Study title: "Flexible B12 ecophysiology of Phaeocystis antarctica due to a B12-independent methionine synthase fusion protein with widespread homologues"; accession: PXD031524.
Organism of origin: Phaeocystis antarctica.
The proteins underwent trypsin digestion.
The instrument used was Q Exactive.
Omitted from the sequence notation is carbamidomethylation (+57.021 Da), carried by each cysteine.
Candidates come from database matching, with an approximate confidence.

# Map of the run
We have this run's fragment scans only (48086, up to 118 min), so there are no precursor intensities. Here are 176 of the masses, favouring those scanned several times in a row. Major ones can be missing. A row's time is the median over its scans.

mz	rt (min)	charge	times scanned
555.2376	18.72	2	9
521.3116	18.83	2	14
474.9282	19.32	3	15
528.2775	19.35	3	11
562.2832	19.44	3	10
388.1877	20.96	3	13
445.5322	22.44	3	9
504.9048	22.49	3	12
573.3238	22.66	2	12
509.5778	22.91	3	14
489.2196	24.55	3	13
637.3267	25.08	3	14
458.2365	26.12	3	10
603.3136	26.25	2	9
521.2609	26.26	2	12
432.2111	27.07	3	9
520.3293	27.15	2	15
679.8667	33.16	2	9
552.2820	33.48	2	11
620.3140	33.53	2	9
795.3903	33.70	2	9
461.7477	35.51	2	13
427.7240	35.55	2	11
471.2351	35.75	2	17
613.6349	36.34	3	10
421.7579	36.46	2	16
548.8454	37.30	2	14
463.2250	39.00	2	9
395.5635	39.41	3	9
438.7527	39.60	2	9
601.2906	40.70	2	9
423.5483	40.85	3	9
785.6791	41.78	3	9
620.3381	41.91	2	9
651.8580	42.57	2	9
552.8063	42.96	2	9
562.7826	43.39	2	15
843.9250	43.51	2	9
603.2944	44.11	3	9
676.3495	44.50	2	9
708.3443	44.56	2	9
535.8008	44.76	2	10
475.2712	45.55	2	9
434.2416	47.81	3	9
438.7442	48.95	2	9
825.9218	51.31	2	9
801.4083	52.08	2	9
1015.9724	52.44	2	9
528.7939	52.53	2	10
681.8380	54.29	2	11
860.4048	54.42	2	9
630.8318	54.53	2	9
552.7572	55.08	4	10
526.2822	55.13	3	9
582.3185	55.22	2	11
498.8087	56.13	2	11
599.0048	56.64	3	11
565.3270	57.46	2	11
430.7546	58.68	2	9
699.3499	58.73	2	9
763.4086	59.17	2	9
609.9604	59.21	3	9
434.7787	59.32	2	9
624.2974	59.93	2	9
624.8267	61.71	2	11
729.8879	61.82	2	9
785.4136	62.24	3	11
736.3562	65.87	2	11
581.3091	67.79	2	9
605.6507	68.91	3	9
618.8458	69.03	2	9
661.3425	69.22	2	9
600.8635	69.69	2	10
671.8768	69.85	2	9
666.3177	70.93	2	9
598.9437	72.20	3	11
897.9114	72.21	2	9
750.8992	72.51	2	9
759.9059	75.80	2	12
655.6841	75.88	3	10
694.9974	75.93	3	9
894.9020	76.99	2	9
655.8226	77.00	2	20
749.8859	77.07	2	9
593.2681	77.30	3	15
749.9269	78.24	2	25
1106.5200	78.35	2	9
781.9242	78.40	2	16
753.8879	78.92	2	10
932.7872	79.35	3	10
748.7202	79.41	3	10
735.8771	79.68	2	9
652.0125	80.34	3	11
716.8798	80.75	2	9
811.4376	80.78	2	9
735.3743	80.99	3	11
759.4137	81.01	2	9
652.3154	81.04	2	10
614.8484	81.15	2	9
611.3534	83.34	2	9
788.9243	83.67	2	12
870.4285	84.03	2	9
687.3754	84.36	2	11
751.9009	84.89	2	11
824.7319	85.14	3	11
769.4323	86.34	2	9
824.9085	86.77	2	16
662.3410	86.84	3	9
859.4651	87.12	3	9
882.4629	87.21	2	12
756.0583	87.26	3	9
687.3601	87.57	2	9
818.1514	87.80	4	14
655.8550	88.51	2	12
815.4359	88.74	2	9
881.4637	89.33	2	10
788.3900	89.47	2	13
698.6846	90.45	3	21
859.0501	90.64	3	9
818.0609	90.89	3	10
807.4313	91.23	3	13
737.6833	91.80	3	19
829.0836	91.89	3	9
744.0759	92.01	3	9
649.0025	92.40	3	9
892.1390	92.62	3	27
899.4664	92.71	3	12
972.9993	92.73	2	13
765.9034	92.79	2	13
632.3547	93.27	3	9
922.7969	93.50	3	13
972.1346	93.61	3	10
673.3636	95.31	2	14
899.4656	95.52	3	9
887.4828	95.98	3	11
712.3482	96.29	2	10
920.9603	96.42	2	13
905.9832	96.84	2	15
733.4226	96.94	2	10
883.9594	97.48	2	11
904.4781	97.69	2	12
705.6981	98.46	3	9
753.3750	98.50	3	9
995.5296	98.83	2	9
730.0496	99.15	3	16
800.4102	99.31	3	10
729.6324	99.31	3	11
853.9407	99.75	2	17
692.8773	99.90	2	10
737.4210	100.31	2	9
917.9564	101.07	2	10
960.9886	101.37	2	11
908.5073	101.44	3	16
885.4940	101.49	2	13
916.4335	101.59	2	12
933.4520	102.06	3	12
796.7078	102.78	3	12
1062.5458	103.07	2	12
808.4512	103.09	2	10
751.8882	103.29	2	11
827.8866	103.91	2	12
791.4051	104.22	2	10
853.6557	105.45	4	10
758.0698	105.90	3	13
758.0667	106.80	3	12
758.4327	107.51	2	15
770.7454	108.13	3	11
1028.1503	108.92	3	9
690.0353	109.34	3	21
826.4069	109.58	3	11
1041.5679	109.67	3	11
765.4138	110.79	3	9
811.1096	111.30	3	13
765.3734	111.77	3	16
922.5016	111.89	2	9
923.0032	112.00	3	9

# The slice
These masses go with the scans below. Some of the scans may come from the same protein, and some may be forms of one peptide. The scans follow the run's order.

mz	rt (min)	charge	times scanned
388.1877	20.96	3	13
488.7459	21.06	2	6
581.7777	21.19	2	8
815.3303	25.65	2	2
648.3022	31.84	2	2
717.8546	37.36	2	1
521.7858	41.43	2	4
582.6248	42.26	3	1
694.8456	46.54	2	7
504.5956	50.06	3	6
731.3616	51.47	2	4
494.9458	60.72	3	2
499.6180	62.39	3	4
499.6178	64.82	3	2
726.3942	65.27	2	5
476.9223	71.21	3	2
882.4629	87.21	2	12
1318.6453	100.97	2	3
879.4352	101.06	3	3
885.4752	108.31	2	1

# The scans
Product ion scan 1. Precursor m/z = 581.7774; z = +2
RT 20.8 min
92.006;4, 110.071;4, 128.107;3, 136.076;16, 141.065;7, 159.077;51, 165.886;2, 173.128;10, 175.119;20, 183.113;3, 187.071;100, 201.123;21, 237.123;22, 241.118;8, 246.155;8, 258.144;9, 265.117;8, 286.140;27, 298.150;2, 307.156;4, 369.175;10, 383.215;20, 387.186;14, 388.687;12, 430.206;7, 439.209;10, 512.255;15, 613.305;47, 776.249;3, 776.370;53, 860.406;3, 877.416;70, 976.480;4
Peptide matches:
1. DAVTYTEHAR [almost certain, 99%]
Protein: Histone H4 (PANT1444_LOCUS17313, A0A7S0NAG5)
Annotation:
110.071  Imm-H
136.076  Imm-Y
159.077  a2
173.128  internal VT-CO
175.119  y1
183.113  internal VT-H2O
187.071  b2
201.123  internal VT
237.123  internal TY-CO
246.155  y2
258.144  a3
265.117  internal TY
286.140  b3
298.150  y5-H2O++
307.156  y5++
369.175  b4-H2O
383.215  y3
387.186  b4
388.687  y6++
430.206  y7-H2O++
439.209  y7++
512.255  y4
613.305  y5
776.370  y6
877.416  y7
976.480  y8

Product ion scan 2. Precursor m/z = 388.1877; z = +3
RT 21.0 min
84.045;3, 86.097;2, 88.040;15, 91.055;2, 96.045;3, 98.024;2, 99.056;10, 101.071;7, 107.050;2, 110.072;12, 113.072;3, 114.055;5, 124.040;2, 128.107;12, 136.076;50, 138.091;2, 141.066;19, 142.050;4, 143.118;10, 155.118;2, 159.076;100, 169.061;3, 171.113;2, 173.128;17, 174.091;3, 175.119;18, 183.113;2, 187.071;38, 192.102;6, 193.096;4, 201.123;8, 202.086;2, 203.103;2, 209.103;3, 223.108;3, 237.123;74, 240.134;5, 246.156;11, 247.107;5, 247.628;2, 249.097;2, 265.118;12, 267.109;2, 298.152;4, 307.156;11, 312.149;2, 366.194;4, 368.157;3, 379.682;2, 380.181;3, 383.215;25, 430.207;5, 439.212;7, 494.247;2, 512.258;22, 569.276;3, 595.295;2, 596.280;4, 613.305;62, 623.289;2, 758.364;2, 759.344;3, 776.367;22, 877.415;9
The same neutral mass as scan 1, at another charge and at about the same time. Recurring here: scan 1's y2, y3, y4, y5, y5++, y6, y7 and y7++.
Peptide matches:
1. DAVTYTEHAR [almost certain, 99%]
Protein: Histone H4 (PANT1444_LOCUS17313, A0A7S0NAG5)
Annotation:
84.045  Imm-E-H2O
88.040  a1
110.072  Imm-H
136.076  Imm-Y
143.118  internal AV-CO
159.076  a2
169.061  b2-H2O
171.113  internal AV
173.128  internal VT-CO
175.119  y1
183.113  internal VT-H2O
187.071  b2
201.123  internal VT
209.103  internal HA
237.123  internal TY-CO
246.156  y2
247.107  internal TY-H2O
247.628  y4-H2O++
249.097  internal EH-H2O
265.118  internal TY
267.109  internal EH
298.152  y5-H2O++
307.156  y5++
368.157  internal TEH
379.682  y6-H2O++
383.215  y3
430.207  y7-H2O++
439.212  y7++
494.247  y4-H2O
512.258  y4
595.295  y5-H2O
596.280  y5-NH3
613.305  y5
758.364  y6-H2O
759.344  y6-NH3
776.367  y6
877.415  y7

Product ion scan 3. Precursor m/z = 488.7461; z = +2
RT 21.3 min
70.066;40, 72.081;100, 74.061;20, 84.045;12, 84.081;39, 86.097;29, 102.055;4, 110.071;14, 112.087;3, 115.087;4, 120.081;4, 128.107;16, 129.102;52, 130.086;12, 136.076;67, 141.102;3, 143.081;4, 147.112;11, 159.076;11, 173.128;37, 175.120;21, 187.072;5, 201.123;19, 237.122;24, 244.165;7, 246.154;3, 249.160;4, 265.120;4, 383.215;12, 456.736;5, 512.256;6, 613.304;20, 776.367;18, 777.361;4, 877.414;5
Compared with scan 1, the neutral mass is about 186.06 Da lighter. The peaks in common include scan 1's y1, y2, y3, y4, y5, y6 and y7. Shifted by that mass: that scan's b4 to 201.123 (b2 here).
Peptide matches:
1. VTYTEHAR [almost certain, 99%]
Protein: Histone H4 (PANT1444_LOCUS17313, A0A7S0NAG5)
Annotation:
72.081  Imm-V
74.061  Imm-T
84.045  Imm-E-H2O
102.055  Imm-E
110.071  Imm-H
112.087  Imm-R-NH3
136.076  Imm-Y
173.128  a2
175.120  y1
201.123  b2
237.122  internal TY-CO
246.154  y2
265.120  internal TY
383.215  y3
512.256  y4
613.304  y5
776.367  y6
877.414  y7

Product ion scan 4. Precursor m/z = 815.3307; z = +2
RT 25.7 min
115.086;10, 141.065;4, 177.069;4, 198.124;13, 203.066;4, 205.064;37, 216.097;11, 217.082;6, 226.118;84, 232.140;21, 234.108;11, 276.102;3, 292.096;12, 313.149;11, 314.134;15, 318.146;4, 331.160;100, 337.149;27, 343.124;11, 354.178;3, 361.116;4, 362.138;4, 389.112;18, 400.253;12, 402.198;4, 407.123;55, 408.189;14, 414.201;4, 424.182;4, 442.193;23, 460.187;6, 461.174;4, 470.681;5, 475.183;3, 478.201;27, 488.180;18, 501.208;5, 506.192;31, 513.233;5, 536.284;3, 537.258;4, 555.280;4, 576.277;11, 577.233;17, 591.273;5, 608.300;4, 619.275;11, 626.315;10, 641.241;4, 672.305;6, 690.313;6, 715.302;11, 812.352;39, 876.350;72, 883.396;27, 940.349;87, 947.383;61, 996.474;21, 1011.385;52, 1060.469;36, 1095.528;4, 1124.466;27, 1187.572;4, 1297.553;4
Peptide matches:
1. M[+15.9949]GSDVIAPSDM[+31.9898]MDGR [more likely than not, 80%]
2. M[+15.9949]GSDVIAPSDMM[+31.9898]DGR [less likely, 10%]
Protein: Delta-aminolevulinic acid dehydratase (PANT1444_LOCUS9313, A0A7S0EJM0)
Annotation (top candidate):
141.065  b2-CH4SO
177.069  a2
205.064  b2
232.140  y2
292.096  b3
343.124  b4-CH4SO
389.112  b4-H2O
407.123  b4
442.193  b5-CH4SO
470.681  y8++
488.180  b5-H2O
506.192  b5
555.280  b6-CH4SO
619.275  b6
626.315  b7-CH4SO
641.241  y5
672.305  b7-H2O
690.313  b7
940.349  y8
1011.385  y9
1124.466  y10

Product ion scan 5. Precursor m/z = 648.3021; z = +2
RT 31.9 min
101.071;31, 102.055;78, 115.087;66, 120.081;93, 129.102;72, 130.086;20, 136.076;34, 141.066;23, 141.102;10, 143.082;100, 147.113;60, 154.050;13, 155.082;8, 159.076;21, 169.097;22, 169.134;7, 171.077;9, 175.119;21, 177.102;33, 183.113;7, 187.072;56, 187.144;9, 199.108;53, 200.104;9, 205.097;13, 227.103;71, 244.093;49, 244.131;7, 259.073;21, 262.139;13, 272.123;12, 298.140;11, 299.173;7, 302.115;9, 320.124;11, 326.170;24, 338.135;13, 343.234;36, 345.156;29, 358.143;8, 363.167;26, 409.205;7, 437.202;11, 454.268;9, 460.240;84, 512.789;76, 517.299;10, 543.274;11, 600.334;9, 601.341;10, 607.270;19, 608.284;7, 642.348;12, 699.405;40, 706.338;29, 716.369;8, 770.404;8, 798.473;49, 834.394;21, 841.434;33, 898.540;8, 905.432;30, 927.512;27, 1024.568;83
Peptide matches:
1. ADGFAQVM[+15.9949]PTDK [almost certain, 99%]
Protein: Plasma membrane ATPase (PANT1444_LOCUS19068, A0A7S0I0Q1)
Annotation:
101.071  Imm-Q
120.081  Imm-F
129.102  y1-H2O
130.086  y1-NH3
147.113  y1
159.076  a2
187.072  b2
244.093  b3
244.131  y2-H2O
262.139  y2
299.173  internal AQV
320.124  internal DGF
345.156  y6-NH3++
460.240  y4
543.274  y5-CH4SO
607.270  y5
642.348  y6-CH4SO
706.338  y6
770.404  y7-CH4SO
834.394  y7
905.432  y8

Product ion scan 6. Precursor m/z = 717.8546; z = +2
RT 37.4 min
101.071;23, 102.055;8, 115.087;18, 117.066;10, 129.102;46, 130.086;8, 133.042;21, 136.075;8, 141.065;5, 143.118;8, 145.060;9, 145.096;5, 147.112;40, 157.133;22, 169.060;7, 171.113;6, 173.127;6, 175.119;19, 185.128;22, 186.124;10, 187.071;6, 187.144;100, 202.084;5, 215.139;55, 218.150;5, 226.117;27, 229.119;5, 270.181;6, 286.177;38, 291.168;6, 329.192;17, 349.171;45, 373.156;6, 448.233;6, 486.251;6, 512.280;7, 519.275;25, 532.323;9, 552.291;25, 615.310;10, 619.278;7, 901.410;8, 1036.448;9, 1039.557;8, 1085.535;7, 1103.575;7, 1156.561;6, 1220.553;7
Peptide matches:
1. TIAIACSVNGGPM[+15.9949]K [highly likely, 90%]
Protein: Plasma membrane ATPase (PANT1444_LOCUS19068, A0A7S0I0Q1)
Annotation:
129.102  y1-H2O
130.086  y1-NH3
133.042  Imm-C(cam)
147.112  y1
187.144  a2
215.139  b2
286.177  b3
619.278  y6
901.410  y9-CH4SO
1036.448  y10
1085.535  y11-CH4SO
1220.553  y12

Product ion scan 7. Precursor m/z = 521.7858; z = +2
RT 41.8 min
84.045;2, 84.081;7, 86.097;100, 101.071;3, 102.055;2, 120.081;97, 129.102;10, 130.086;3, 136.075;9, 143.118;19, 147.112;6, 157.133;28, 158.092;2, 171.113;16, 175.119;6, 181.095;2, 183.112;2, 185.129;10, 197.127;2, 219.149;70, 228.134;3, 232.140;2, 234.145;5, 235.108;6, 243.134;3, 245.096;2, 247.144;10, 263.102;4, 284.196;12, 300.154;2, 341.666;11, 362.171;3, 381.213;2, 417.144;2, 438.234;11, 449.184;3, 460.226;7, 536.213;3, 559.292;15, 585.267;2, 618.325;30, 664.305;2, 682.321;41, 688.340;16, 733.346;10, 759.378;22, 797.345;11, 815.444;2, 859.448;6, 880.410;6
Peptide matches:
1. GLLAEVNNGR [almost certain, 99%]
Protein: Uncharacterized protein (PANT1444_LOCUS3159, A0A6T7NWX1)
Annotation:
84.045  Imm-E-H2O
86.097  Imm-L/I
102.055  Imm-E
143.118  a2
158.092  y1-NH3
171.113  b2
175.119  y1
232.140  y2
284.196  b3
300.154  internal AEV
460.226  y4
559.292  y5
688.340  y6
759.378  y7

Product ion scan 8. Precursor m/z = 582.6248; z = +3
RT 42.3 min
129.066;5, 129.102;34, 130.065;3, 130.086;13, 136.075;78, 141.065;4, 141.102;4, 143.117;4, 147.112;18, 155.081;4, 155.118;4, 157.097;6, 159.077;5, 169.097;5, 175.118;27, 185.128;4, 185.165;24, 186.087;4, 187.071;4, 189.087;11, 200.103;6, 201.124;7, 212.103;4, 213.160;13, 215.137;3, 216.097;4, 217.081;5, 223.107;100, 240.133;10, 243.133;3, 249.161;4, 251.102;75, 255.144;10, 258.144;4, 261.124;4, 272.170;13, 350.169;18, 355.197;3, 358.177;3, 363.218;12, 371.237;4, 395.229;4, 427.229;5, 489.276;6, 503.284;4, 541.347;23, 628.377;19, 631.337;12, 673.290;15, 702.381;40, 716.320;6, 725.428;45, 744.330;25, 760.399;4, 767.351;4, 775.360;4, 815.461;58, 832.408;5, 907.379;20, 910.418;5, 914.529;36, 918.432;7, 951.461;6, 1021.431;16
Peptide matches:
1. SNRGEEAYNPSGIVPR [almost certain, 99%]
Protein: Delta-aminolevulinic acid dehydratase (PANT1444_LOCUS9313, A0A7S0EJM0)
Annotation:
136.075  Imm-Y
175.118  y1
240.133  internal SGI-H2O
255.144  y2-NH3
258.144  internal SGI
272.170  y2
355.197  internal PSGI
358.177  b3
363.218  y7++
371.237  y3
541.347  y5
628.377  y6
673.290  b6
725.428  y7
744.330  b7
907.379  b8
1021.431  b9

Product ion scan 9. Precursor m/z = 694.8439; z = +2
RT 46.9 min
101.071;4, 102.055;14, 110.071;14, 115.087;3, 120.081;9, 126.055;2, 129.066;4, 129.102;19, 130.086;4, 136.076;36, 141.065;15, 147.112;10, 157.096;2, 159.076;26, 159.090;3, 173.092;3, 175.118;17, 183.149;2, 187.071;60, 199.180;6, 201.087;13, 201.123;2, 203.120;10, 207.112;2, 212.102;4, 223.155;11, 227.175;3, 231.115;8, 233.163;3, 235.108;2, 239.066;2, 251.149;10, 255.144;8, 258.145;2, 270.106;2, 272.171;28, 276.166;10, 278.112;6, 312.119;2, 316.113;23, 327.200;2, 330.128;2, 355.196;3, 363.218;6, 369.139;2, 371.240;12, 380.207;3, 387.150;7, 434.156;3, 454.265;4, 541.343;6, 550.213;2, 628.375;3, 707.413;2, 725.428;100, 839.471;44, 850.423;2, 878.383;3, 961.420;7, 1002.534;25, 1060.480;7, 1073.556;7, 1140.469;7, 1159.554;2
Relative to scan 8, this peptide measures about 357.18 Da lighter. Shared peaks include that scan's y1, y2, y3, y5, y6, y7 and y7++. Shifted by that mass: that scan's b6 to 316.113 (b3 here), b7 to 387.150 (b4 here), b8 to 550.213 (b5 here).
Peptide matches:
1. GEEAYNPSGIVPR [almost certain, 99%]
Protein: Delta-aminolevulinic acid dehydratase (PANT1444_LOCUS9313, A0A7S0EJM0)
Annotation:
102.055  Imm-E
136.076  Imm-Y
159.076  a2
173.092  internal EA-CO
175.118  y1
187.071  b2
201.087  internal EA
207.112  internal AY-CO
212.102  internal NP
235.108  internal AY
255.144  y2-NH3
258.145  internal SGI
272.171  y2
278.112  internal YN
312.119  internal EEA-H2O
316.113  b3
330.128  internal EEA
355.196  internal PSGI
363.218  y7++
369.139  b4-H2O
371.240  y3
387.150  b4
454.265  internal PSGIV
541.343  y5
550.213  b5
628.375  y6
707.413  y7-H2O
725.428  y7
839.471  y8
1002.534  y9

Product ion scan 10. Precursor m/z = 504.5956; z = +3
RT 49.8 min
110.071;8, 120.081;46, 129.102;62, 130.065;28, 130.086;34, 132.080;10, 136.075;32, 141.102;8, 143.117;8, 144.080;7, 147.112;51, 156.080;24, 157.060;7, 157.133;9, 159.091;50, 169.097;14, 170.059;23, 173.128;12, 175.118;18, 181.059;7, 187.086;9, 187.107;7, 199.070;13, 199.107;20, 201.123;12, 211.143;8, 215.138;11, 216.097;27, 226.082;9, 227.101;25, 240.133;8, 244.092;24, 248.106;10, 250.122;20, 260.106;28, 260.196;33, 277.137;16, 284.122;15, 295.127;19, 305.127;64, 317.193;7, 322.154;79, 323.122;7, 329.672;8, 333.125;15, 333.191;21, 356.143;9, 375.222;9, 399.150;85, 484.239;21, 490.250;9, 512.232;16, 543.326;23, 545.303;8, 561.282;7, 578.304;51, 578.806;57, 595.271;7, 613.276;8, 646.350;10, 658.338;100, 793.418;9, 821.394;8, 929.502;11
Peptide matches:
1. NEIPEEKEPLWK [almost certain, 99%]
Protein: Plasma membrane ATPase (PANT1444_LOCUS19068, A0A7S0I0Q1)
Annotation:
129.102  y1-H2O
130.086  y1-NH3
147.112  y1
159.091  Imm-W
216.097  a2
226.082  b2-H2O
244.092  b2
333.191  y2
356.143  internal PEE
484.239  internal PEEK
543.326  y4
578.304  y9++
578.806  y9++ M+1
613.276  internal PEEKE
929.502  y7

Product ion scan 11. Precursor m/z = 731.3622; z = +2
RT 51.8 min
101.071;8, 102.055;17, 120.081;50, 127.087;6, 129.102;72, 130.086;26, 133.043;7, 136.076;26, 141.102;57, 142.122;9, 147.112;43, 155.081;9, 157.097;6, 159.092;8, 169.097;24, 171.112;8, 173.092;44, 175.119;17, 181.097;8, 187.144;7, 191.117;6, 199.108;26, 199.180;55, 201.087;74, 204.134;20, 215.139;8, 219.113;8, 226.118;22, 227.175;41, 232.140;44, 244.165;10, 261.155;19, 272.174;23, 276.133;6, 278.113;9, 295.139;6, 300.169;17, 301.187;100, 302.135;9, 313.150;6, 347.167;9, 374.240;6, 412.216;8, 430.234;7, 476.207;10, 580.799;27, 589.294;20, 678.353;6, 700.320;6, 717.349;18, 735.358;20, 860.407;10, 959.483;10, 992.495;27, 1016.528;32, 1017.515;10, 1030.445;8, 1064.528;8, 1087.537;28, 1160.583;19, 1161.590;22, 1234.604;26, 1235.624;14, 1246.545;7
Peptide matches:
1. AETPAGSLGTFEPGK [almost certain, 99%]
Protein: Peptidyl-prolyl cis-trans isomerase (PANT1444_LOCUS22091, A0A7S0NGH1)
Annotation:
102.055  Imm-E
120.081  Imm-F
129.102  y1-H2O
130.086  y1-NH3
147.112  y1
173.092  a2
201.087  b2
204.134  y2
226.118  internal PAG
301.187  y3
302.135  b3
313.150  internal PAGS
412.216  y4-H2O
430.234  y4
580.799  y12++
678.353  y6
717.349  y7-H2O
735.358  y7
992.495  y10
1160.583  y12
1161.590  y12 M+1

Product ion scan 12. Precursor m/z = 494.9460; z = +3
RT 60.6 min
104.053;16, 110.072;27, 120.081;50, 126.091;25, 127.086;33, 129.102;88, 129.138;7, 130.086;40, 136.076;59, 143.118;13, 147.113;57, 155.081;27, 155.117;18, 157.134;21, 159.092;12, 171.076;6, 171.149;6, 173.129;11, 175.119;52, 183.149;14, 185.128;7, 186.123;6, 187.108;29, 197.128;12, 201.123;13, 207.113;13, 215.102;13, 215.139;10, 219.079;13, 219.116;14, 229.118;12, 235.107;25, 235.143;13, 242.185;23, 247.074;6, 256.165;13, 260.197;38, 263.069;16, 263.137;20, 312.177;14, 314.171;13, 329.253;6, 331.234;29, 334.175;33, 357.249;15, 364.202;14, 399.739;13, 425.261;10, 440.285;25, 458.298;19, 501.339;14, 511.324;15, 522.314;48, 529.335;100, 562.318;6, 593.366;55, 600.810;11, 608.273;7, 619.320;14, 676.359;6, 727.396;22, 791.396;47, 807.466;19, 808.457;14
Peptide matches:
1. K[+28.0313]TVTAM[+15.9949]DVVYALK [highly likely, 90%]
Protein: Histone H4 (PANT1444_LOCUS17313, A0A7S0NAG5)
Annotation:
104.053  Imm-M
129.102  y1-H2O
129.138  a1
130.086  y1-NH3
136.076  Imm-Y
147.113  y1
242.185  y2-H2O
256.165  b5-H2O++
260.197  y2
314.171  internal DVV
329.253  a3
331.234  y3
334.175  internal VYA
357.249  b3
440.285  b4-H2O
458.298  b4
501.339  a5
511.324  b5-H2O
529.335  b5
593.366  y5
727.396  b7-CH4SO
791.396  b7
807.466  y7

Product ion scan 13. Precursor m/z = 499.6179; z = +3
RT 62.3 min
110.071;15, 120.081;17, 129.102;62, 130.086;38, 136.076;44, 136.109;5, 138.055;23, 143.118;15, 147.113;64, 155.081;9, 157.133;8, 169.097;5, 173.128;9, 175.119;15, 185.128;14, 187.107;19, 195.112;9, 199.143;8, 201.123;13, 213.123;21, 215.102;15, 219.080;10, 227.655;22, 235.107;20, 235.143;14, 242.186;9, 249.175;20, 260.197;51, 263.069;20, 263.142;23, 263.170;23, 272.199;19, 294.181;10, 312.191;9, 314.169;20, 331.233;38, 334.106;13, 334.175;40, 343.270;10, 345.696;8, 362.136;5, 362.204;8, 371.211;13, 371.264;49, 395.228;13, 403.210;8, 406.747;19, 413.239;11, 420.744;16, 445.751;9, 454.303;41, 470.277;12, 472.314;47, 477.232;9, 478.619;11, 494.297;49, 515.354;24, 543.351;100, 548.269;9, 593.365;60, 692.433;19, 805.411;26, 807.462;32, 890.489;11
Against scan 12, the neutral mass is about 14.02 Da heavier. The peaks in common include scan 12's y1, y2, y3, y5 and y7. Shifted by that mass: scan 12's b3 to 371.264, b4 to 472.314, b5 to 543.351, b7 to 805.411.
Peptide matches:
1. K[+42.0470]TVTAM[+15.9949]DVVYALK [highly likely, 85%]
2. something else [less likely, 15%]
Protein: Histone H4 (PANT1444_LOCUS17313, A0A7S0NAG5)
Annotation:
129.102  y1-H2O
130.086  y1-NH3
136.076  Imm-Y
147.113  y1
157.133  internal AL-CO
173.128  internal TV-CO
185.128  internal AL
187.107  internal DV-CO
199.143  internal VV
201.123  internal TV
215.102  internal DV
219.080  internal AM[+15.9949]
227.655  b4-H2O++
235.107  internal YA
242.186  y2-H2O
260.197  y2
263.069  internal M[+15.9949]D
263.170  b5-H2O++
272.199  b2
314.169  internal DVV
331.233  y3
334.106  internal AM[+15.9949]D
334.175  internal VYA
343.270  a3
345.696  b6++
362.136  internal M[+15.9949]DV
371.264  b3
395.228  y7-H2O++
403.210  b7++
454.303  b4-H2O
472.314  b4
477.232  internal DVVY
494.297  y4
515.354  a5
543.351  b5
593.365  y5
692.433  y6
805.411  b7
807.462  y7

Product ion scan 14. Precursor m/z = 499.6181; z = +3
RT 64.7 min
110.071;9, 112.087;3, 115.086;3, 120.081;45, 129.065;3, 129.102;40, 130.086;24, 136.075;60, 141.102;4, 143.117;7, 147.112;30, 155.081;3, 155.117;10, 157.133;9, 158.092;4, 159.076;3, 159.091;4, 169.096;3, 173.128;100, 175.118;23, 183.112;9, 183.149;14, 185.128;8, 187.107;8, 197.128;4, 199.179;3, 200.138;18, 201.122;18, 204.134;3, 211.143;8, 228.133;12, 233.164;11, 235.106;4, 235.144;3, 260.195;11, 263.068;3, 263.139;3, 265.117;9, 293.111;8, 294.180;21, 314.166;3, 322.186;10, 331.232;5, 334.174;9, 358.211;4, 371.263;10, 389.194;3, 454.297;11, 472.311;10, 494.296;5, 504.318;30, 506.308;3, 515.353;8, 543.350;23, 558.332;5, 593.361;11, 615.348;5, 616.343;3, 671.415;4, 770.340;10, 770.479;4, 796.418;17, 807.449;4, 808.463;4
The same precursor as scan 13, but 2 min later. The peaks in common include scan 13's b4, b5, y1, y2, y3, y4, y5 and y7.
Peptide matches:
1. K[+42.0470]TVTAM[+15.9949]DVVYALK [more likely than not, 65%]
2. something else [less likely, 35%]
Protein: Histone H4 (PANT1444_LOCUS17313, A0A7S0NAG5), if the peptide is right
Annotation:
129.102  y1-H2O
130.086  y1-NH3
136.075  Imm-Y
147.112  y1
260.195  y2
331.232  y3
334.174  internal VYA
371.263  b3
454.297  b4-H2O
472.311  b4
494.296  y4
515.353  a5
543.350  b5
593.361  y5
807.449  y7

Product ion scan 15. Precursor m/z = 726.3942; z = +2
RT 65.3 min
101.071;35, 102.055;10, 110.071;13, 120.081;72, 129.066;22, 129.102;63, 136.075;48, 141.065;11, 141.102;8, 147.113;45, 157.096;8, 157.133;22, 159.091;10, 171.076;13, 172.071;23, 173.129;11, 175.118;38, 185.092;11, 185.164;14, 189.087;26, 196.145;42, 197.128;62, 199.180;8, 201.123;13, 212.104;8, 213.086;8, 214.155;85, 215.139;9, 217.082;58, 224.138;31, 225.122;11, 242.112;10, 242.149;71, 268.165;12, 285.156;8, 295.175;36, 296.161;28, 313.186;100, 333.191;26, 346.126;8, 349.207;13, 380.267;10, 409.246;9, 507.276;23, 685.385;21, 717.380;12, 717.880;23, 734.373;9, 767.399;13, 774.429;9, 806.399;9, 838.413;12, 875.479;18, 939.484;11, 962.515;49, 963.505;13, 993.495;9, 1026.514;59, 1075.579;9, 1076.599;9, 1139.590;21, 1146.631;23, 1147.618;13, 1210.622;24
Peptide matches: unknown

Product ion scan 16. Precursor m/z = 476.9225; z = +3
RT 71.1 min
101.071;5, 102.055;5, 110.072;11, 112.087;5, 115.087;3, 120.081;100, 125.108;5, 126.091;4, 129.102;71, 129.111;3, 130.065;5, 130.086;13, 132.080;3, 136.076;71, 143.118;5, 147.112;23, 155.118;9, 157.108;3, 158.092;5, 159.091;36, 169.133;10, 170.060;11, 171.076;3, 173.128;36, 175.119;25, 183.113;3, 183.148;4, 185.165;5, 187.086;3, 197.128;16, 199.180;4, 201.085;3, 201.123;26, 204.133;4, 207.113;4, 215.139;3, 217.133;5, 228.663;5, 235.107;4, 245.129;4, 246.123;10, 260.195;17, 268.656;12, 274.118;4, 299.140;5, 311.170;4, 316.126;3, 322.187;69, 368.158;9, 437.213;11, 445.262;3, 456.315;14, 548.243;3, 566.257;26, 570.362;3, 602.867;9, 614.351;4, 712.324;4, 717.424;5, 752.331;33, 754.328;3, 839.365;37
Peptide matches:
1. TDKYFGFNPVIK [highly likely, 90%]
Protein: Plasma membrane ATPase (PANT1444_LOCUS19068, A0A7S0I0Q1)
Annotation:
120.081  Imm-F
129.102  y1-H2O
130.086  y1-NH3
136.076  Imm-Y
147.112  y1
228.663  y4++
260.195  y2
311.170  internal NPV
368.158  internal YFG
456.315  y4
570.362  y5
712.324  b6
717.424  y6
Probable co-eluting peptide: LSWEDFR [z=2] - y1 175.119, b2 201.123, y2 322.187, y3 437.213, y4 566.257, y5 752.331, y6 839.365

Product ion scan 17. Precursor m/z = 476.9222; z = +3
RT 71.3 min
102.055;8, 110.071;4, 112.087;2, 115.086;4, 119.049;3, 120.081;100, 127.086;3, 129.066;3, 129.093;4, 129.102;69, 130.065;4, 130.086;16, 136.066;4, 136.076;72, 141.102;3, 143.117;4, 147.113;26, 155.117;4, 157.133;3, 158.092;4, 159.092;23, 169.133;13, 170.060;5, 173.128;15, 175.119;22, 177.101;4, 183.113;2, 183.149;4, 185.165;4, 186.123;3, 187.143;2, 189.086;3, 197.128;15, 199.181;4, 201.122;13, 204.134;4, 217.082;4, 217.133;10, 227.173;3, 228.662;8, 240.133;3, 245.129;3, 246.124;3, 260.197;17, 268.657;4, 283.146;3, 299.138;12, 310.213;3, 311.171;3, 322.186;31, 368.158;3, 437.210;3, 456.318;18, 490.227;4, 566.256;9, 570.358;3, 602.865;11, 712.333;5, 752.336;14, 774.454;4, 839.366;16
Same precursor as scan 16 and at about the same time. Recurring here: that scan's b6, y1, y2, y4, y4++ and y5.
Peptide matches:
1. TDKYFGFNPVIK [almost certain, 99%]
Protein: Plasma membrane ATPase (PANT1444_LOCUS19068, A0A7S0I0Q1)
Annotation:
120.081  Imm-F
129.102  y1-H2O
130.086  y1-NH3
136.076  Imm-Y
147.113  y1
169.133  internal PV-CO
189.086  a2
197.128  internal PV
217.082  b2
228.662  y4++
260.197  y2
310.213  internal PVI
311.171  internal NPV
368.158  internal YFG
456.318  y4
490.227  b4-H2O
570.358  y5
712.333  b6
774.454  y7

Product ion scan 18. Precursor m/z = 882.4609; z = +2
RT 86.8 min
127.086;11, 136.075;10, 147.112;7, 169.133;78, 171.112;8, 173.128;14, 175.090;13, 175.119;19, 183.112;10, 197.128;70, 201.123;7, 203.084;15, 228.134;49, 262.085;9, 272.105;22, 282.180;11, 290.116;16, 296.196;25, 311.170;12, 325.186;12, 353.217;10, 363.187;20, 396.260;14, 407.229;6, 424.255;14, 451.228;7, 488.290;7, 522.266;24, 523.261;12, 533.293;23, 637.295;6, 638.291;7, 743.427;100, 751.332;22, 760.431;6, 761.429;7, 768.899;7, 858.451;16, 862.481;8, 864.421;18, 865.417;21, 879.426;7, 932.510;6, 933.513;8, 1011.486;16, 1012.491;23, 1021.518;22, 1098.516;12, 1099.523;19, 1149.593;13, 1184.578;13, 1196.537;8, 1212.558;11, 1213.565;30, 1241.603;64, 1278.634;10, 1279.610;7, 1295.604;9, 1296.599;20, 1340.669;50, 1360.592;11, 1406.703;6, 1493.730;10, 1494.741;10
Peptide matches:
1. LNPVVGYYDPLGLSEK [almost certain, 99%]
Protein: Uncharacterized protein (PANT1444_LOCUS3159, A0A6T7NWX1)
Annotation:
136.075  Imm-Y
147.112  y1
228.134  b2
296.196  internal PVV
311.170  internal NPV
325.186  b3
353.217  internal PVVG
363.187  y3
396.260  a4
407.229  b4-NH3
424.255  b4
533.293  y5
743.427  y7
768.899  y14++
858.451  y8
1184.578  y10
1241.603  y11
1340.669  y12

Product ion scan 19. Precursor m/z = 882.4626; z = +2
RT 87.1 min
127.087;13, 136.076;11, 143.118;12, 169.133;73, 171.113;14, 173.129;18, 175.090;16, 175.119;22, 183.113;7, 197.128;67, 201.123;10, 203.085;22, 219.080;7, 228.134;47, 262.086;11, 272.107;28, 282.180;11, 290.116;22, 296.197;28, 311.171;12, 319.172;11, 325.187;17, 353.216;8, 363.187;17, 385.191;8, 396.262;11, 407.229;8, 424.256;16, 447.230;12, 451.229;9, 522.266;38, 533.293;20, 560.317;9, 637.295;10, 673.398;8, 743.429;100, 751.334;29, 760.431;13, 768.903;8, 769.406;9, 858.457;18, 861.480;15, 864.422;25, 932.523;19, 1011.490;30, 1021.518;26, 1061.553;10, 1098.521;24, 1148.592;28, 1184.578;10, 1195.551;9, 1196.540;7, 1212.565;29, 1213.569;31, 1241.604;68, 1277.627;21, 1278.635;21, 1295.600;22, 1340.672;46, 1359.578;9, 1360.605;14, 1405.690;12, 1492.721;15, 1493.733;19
Same precursor as scan 18 and at about the same time. Shared peaks include scan 18's y3, y5, y7, y8, y10, y11, y12 and y14++.
Peptide matches:
1. LNPVVGYYDPLGLSEK [almost certain, 99%]
Protein: Uncharacterized protein (PANT1444_LOCUS3159, A0A6T7NWX1)
Annotation:
136.076  Imm-Y
228.134  b2
296.197  internal PVV
311.171  internal NPV
325.187  b3
353.216  internal PVVG
363.187  y3
396.262  a4
407.229  b4-NH3
424.256  b4
533.293  y5
743.429  y7
768.903  y14++
769.406  y14++ M+1
858.457  y8
1184.578  y10
1241.604  y11
1340.672  y12

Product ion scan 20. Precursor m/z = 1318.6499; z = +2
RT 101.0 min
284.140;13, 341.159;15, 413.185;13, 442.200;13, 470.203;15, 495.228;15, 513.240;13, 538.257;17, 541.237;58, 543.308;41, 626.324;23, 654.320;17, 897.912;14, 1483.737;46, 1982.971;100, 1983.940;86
Peptide matches:
1. GPWEAIPTDVSPQEAWDLTPEVAK [highly likely, 90%]
Protein: Uncharacterized protein (PANT1444_LOCUS3159, A0A6T7NWX1)
Annotation:
284.140  internal PW
341.159  b3
470.203  b4
513.240  a5
541.237  b5
543.308  y5
626.324  a6
654.320  b6
1483.737  y13
1982.971  y18

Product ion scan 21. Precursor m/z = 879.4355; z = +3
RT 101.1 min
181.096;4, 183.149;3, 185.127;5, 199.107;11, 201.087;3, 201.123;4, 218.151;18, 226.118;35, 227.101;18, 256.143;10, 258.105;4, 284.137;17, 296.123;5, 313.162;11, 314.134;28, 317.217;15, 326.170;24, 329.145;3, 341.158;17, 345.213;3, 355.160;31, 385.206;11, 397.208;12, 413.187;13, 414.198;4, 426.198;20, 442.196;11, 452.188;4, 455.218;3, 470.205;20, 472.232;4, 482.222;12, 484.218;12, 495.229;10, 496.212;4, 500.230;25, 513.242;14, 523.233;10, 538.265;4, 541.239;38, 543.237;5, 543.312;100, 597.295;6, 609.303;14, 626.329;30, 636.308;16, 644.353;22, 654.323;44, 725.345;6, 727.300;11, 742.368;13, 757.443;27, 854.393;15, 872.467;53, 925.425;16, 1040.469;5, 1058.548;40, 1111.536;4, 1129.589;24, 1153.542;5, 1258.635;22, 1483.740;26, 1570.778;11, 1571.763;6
The same neutral mass as scan 20, at another charge and at about the same time. Recurring here: that scan's b3, b4, b5, b6, y5 and y13.
Peptide matches:
1. GPWEAIPTDVSPQEAWDLTPEVAK [almost certain, 99%]
Protein: Uncharacterized protein (PANT1444_LOCUS3159, A0A6T7NWX1)
Annotation:
181.096  internal PT-H2O
185.127  internal AI
199.107  internal PT
201.087  internal EA
201.123  y2-NH3
218.151  y2
226.118  internal PQ
227.101  internal PE
256.143  internal PW-CO
258.105  internal QE
284.137  internal PW
296.123  internal PTD-H2O
313.162  a3
314.134  internal PTD
317.217  y3
326.170  internal PEV
329.145  internal QEA
341.158  b3
355.160  internal PQE
397.208  internal PEVA
426.198  internal PQEA
452.188  b4-H2O
470.205  b4
484.218  internal PWEA
500.230  internal PTDVS
513.242  a5
523.233  b5-H2O
541.239  b5
543.312  y5
626.329  a6
636.308  b6-H2O
644.353  y6
654.323  b6
727.300  internal PQEAWD
742.368  y13++
757.443  y7
872.467  y8
1058.548  y9
1129.589  y10
1153.542  b11
1258.635  y11
1483.740  y13
1570.778  y14

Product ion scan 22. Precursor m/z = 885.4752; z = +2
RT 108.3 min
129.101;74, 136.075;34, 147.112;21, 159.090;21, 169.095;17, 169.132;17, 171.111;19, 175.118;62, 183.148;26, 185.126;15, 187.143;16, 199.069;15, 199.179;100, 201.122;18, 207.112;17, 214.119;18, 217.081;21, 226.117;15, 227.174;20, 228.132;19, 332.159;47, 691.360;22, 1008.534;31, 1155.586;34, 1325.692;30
Peptide matches:
1. LAM[+15.9949]IGLFGFLSESQLK [highly likely, 90%]
Protein: Uncharacterized protein (PANT1444_LOCUS3159, A0A6T7NWX1)
Annotation:
129.101  y1-H2O
147.112  y1
185.126  b2
332.159  b3
691.360  y6
1008.534  y9
1155.586  y10
1325.692  y12

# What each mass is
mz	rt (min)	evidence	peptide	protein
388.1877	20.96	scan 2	DAVTYTEHAR	Histone H4 (A0A7S0NAG5)
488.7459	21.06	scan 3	VTYTEHAR	Histone H4 (A0A7S0NAG5)
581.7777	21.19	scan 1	DAVTYTEHAR	Histone H4 (A0A7S0NAG5)
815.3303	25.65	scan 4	M[+15.9949]GSDVIAPSDM[+31.9898]MDGR (site uncertain)	Delta-aminolevulinic acid dehydratase (A0A7S0EJM0)
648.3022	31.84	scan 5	ADGFAQVM[+15.9949]PTDK	Plasma membrane ATPase (A0A7S0I0Q1)
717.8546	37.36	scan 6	TIAIACSVNGGPM[+15.9949]K	Plasma membrane ATPase (A0A7S0I0Q1)
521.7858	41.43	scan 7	GLLAEVNNGR	Uncharacterized protein (A0A6T7NWX1)
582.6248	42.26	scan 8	SNRGEEAYNPSGIVPR	Delta-aminolevulinic acid dehydratase (A0A7S0EJM0)
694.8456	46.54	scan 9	GEEAYNPSGIVPR	Delta-aminolevulinic acid dehydratase (A0A7S0EJM0)
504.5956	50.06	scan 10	NEIPEEKEPLWK	Plasma membrane ATPase (A0A7S0I0Q1)
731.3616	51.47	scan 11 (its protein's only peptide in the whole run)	AETPAGSLGTFEPGK	Peptidyl-prolyl cis-trans isomerase (A0A7S0NGH1) (rests on one peptide)
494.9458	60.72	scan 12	K[+28.0313]TVTAM[+15.9949]DVVYALK	Histone H4 (A0A7S0NAG5)
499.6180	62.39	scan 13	K[+42.0470]TVTAM[+15.9949]DVVYALK	Histone H4 (A0A7S0NAG5)
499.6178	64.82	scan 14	K[+42.0470]TVTAM[+15.9949]DVVYALK (uncertain)	Histone H4 (A0A7S0NAG5), if the peptide is right
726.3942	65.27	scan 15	not assigned	-
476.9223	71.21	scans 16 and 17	TDKYFGFNPVIK	Plasma membrane ATPase (A0A7S0I0Q1)
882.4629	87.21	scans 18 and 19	LNPVVGYYDPLGLSEK	Uncharacterized protein (A0A6T7NWX1)
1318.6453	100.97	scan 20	GPWEAIPTDVSPQEAWDLTPEVAK	Uncharacterized protein (A0A6T7NWX1)
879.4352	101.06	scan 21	GPWEAIPTDVSPQEAWDLTPEVAK	Uncharacterized protein (A0A6T7NWX1)
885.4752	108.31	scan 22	LAM[+15.9949]IGLFGFLSESQLK	Uncharacterized protein (A0A6T7NWX1)

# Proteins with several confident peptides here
- Scans 1, 2, 3, 12 and 13: 3 peptides of Histone H4 (PANT1444_LOCUS17313, A0A7S0NAG5). These scans cover residues 69-78 and 80-92 of its 103 residues. Scan 14 may belong here too.
- Scans 4, 8 and 9: 3 peptides of Delta-aminolevulinic acid dehydratase (PANT1444_LOCUS9313, A0A7S0EJM0). These scans cover residues 149-164 and 220-234 of its 391 residues.
- Scans 5, 6, 10, 16 and 17: 4 peptides of Plasma membrane ATPase (PANT1444_LOCUS19068, A0A7S0I0Q1). These scans cover residues 42-53, 403-414, 477-490 and 563-574 of its 894 residues.
- Scans 7, 18, 19, 20, 21 and 22: 4 peptides of Uncharacterized protein (PANT1444_LOCUS3159, A0A6T7NWX1). These scans cover residues 59-74, 119-142 and 211-236 of its 266 residues.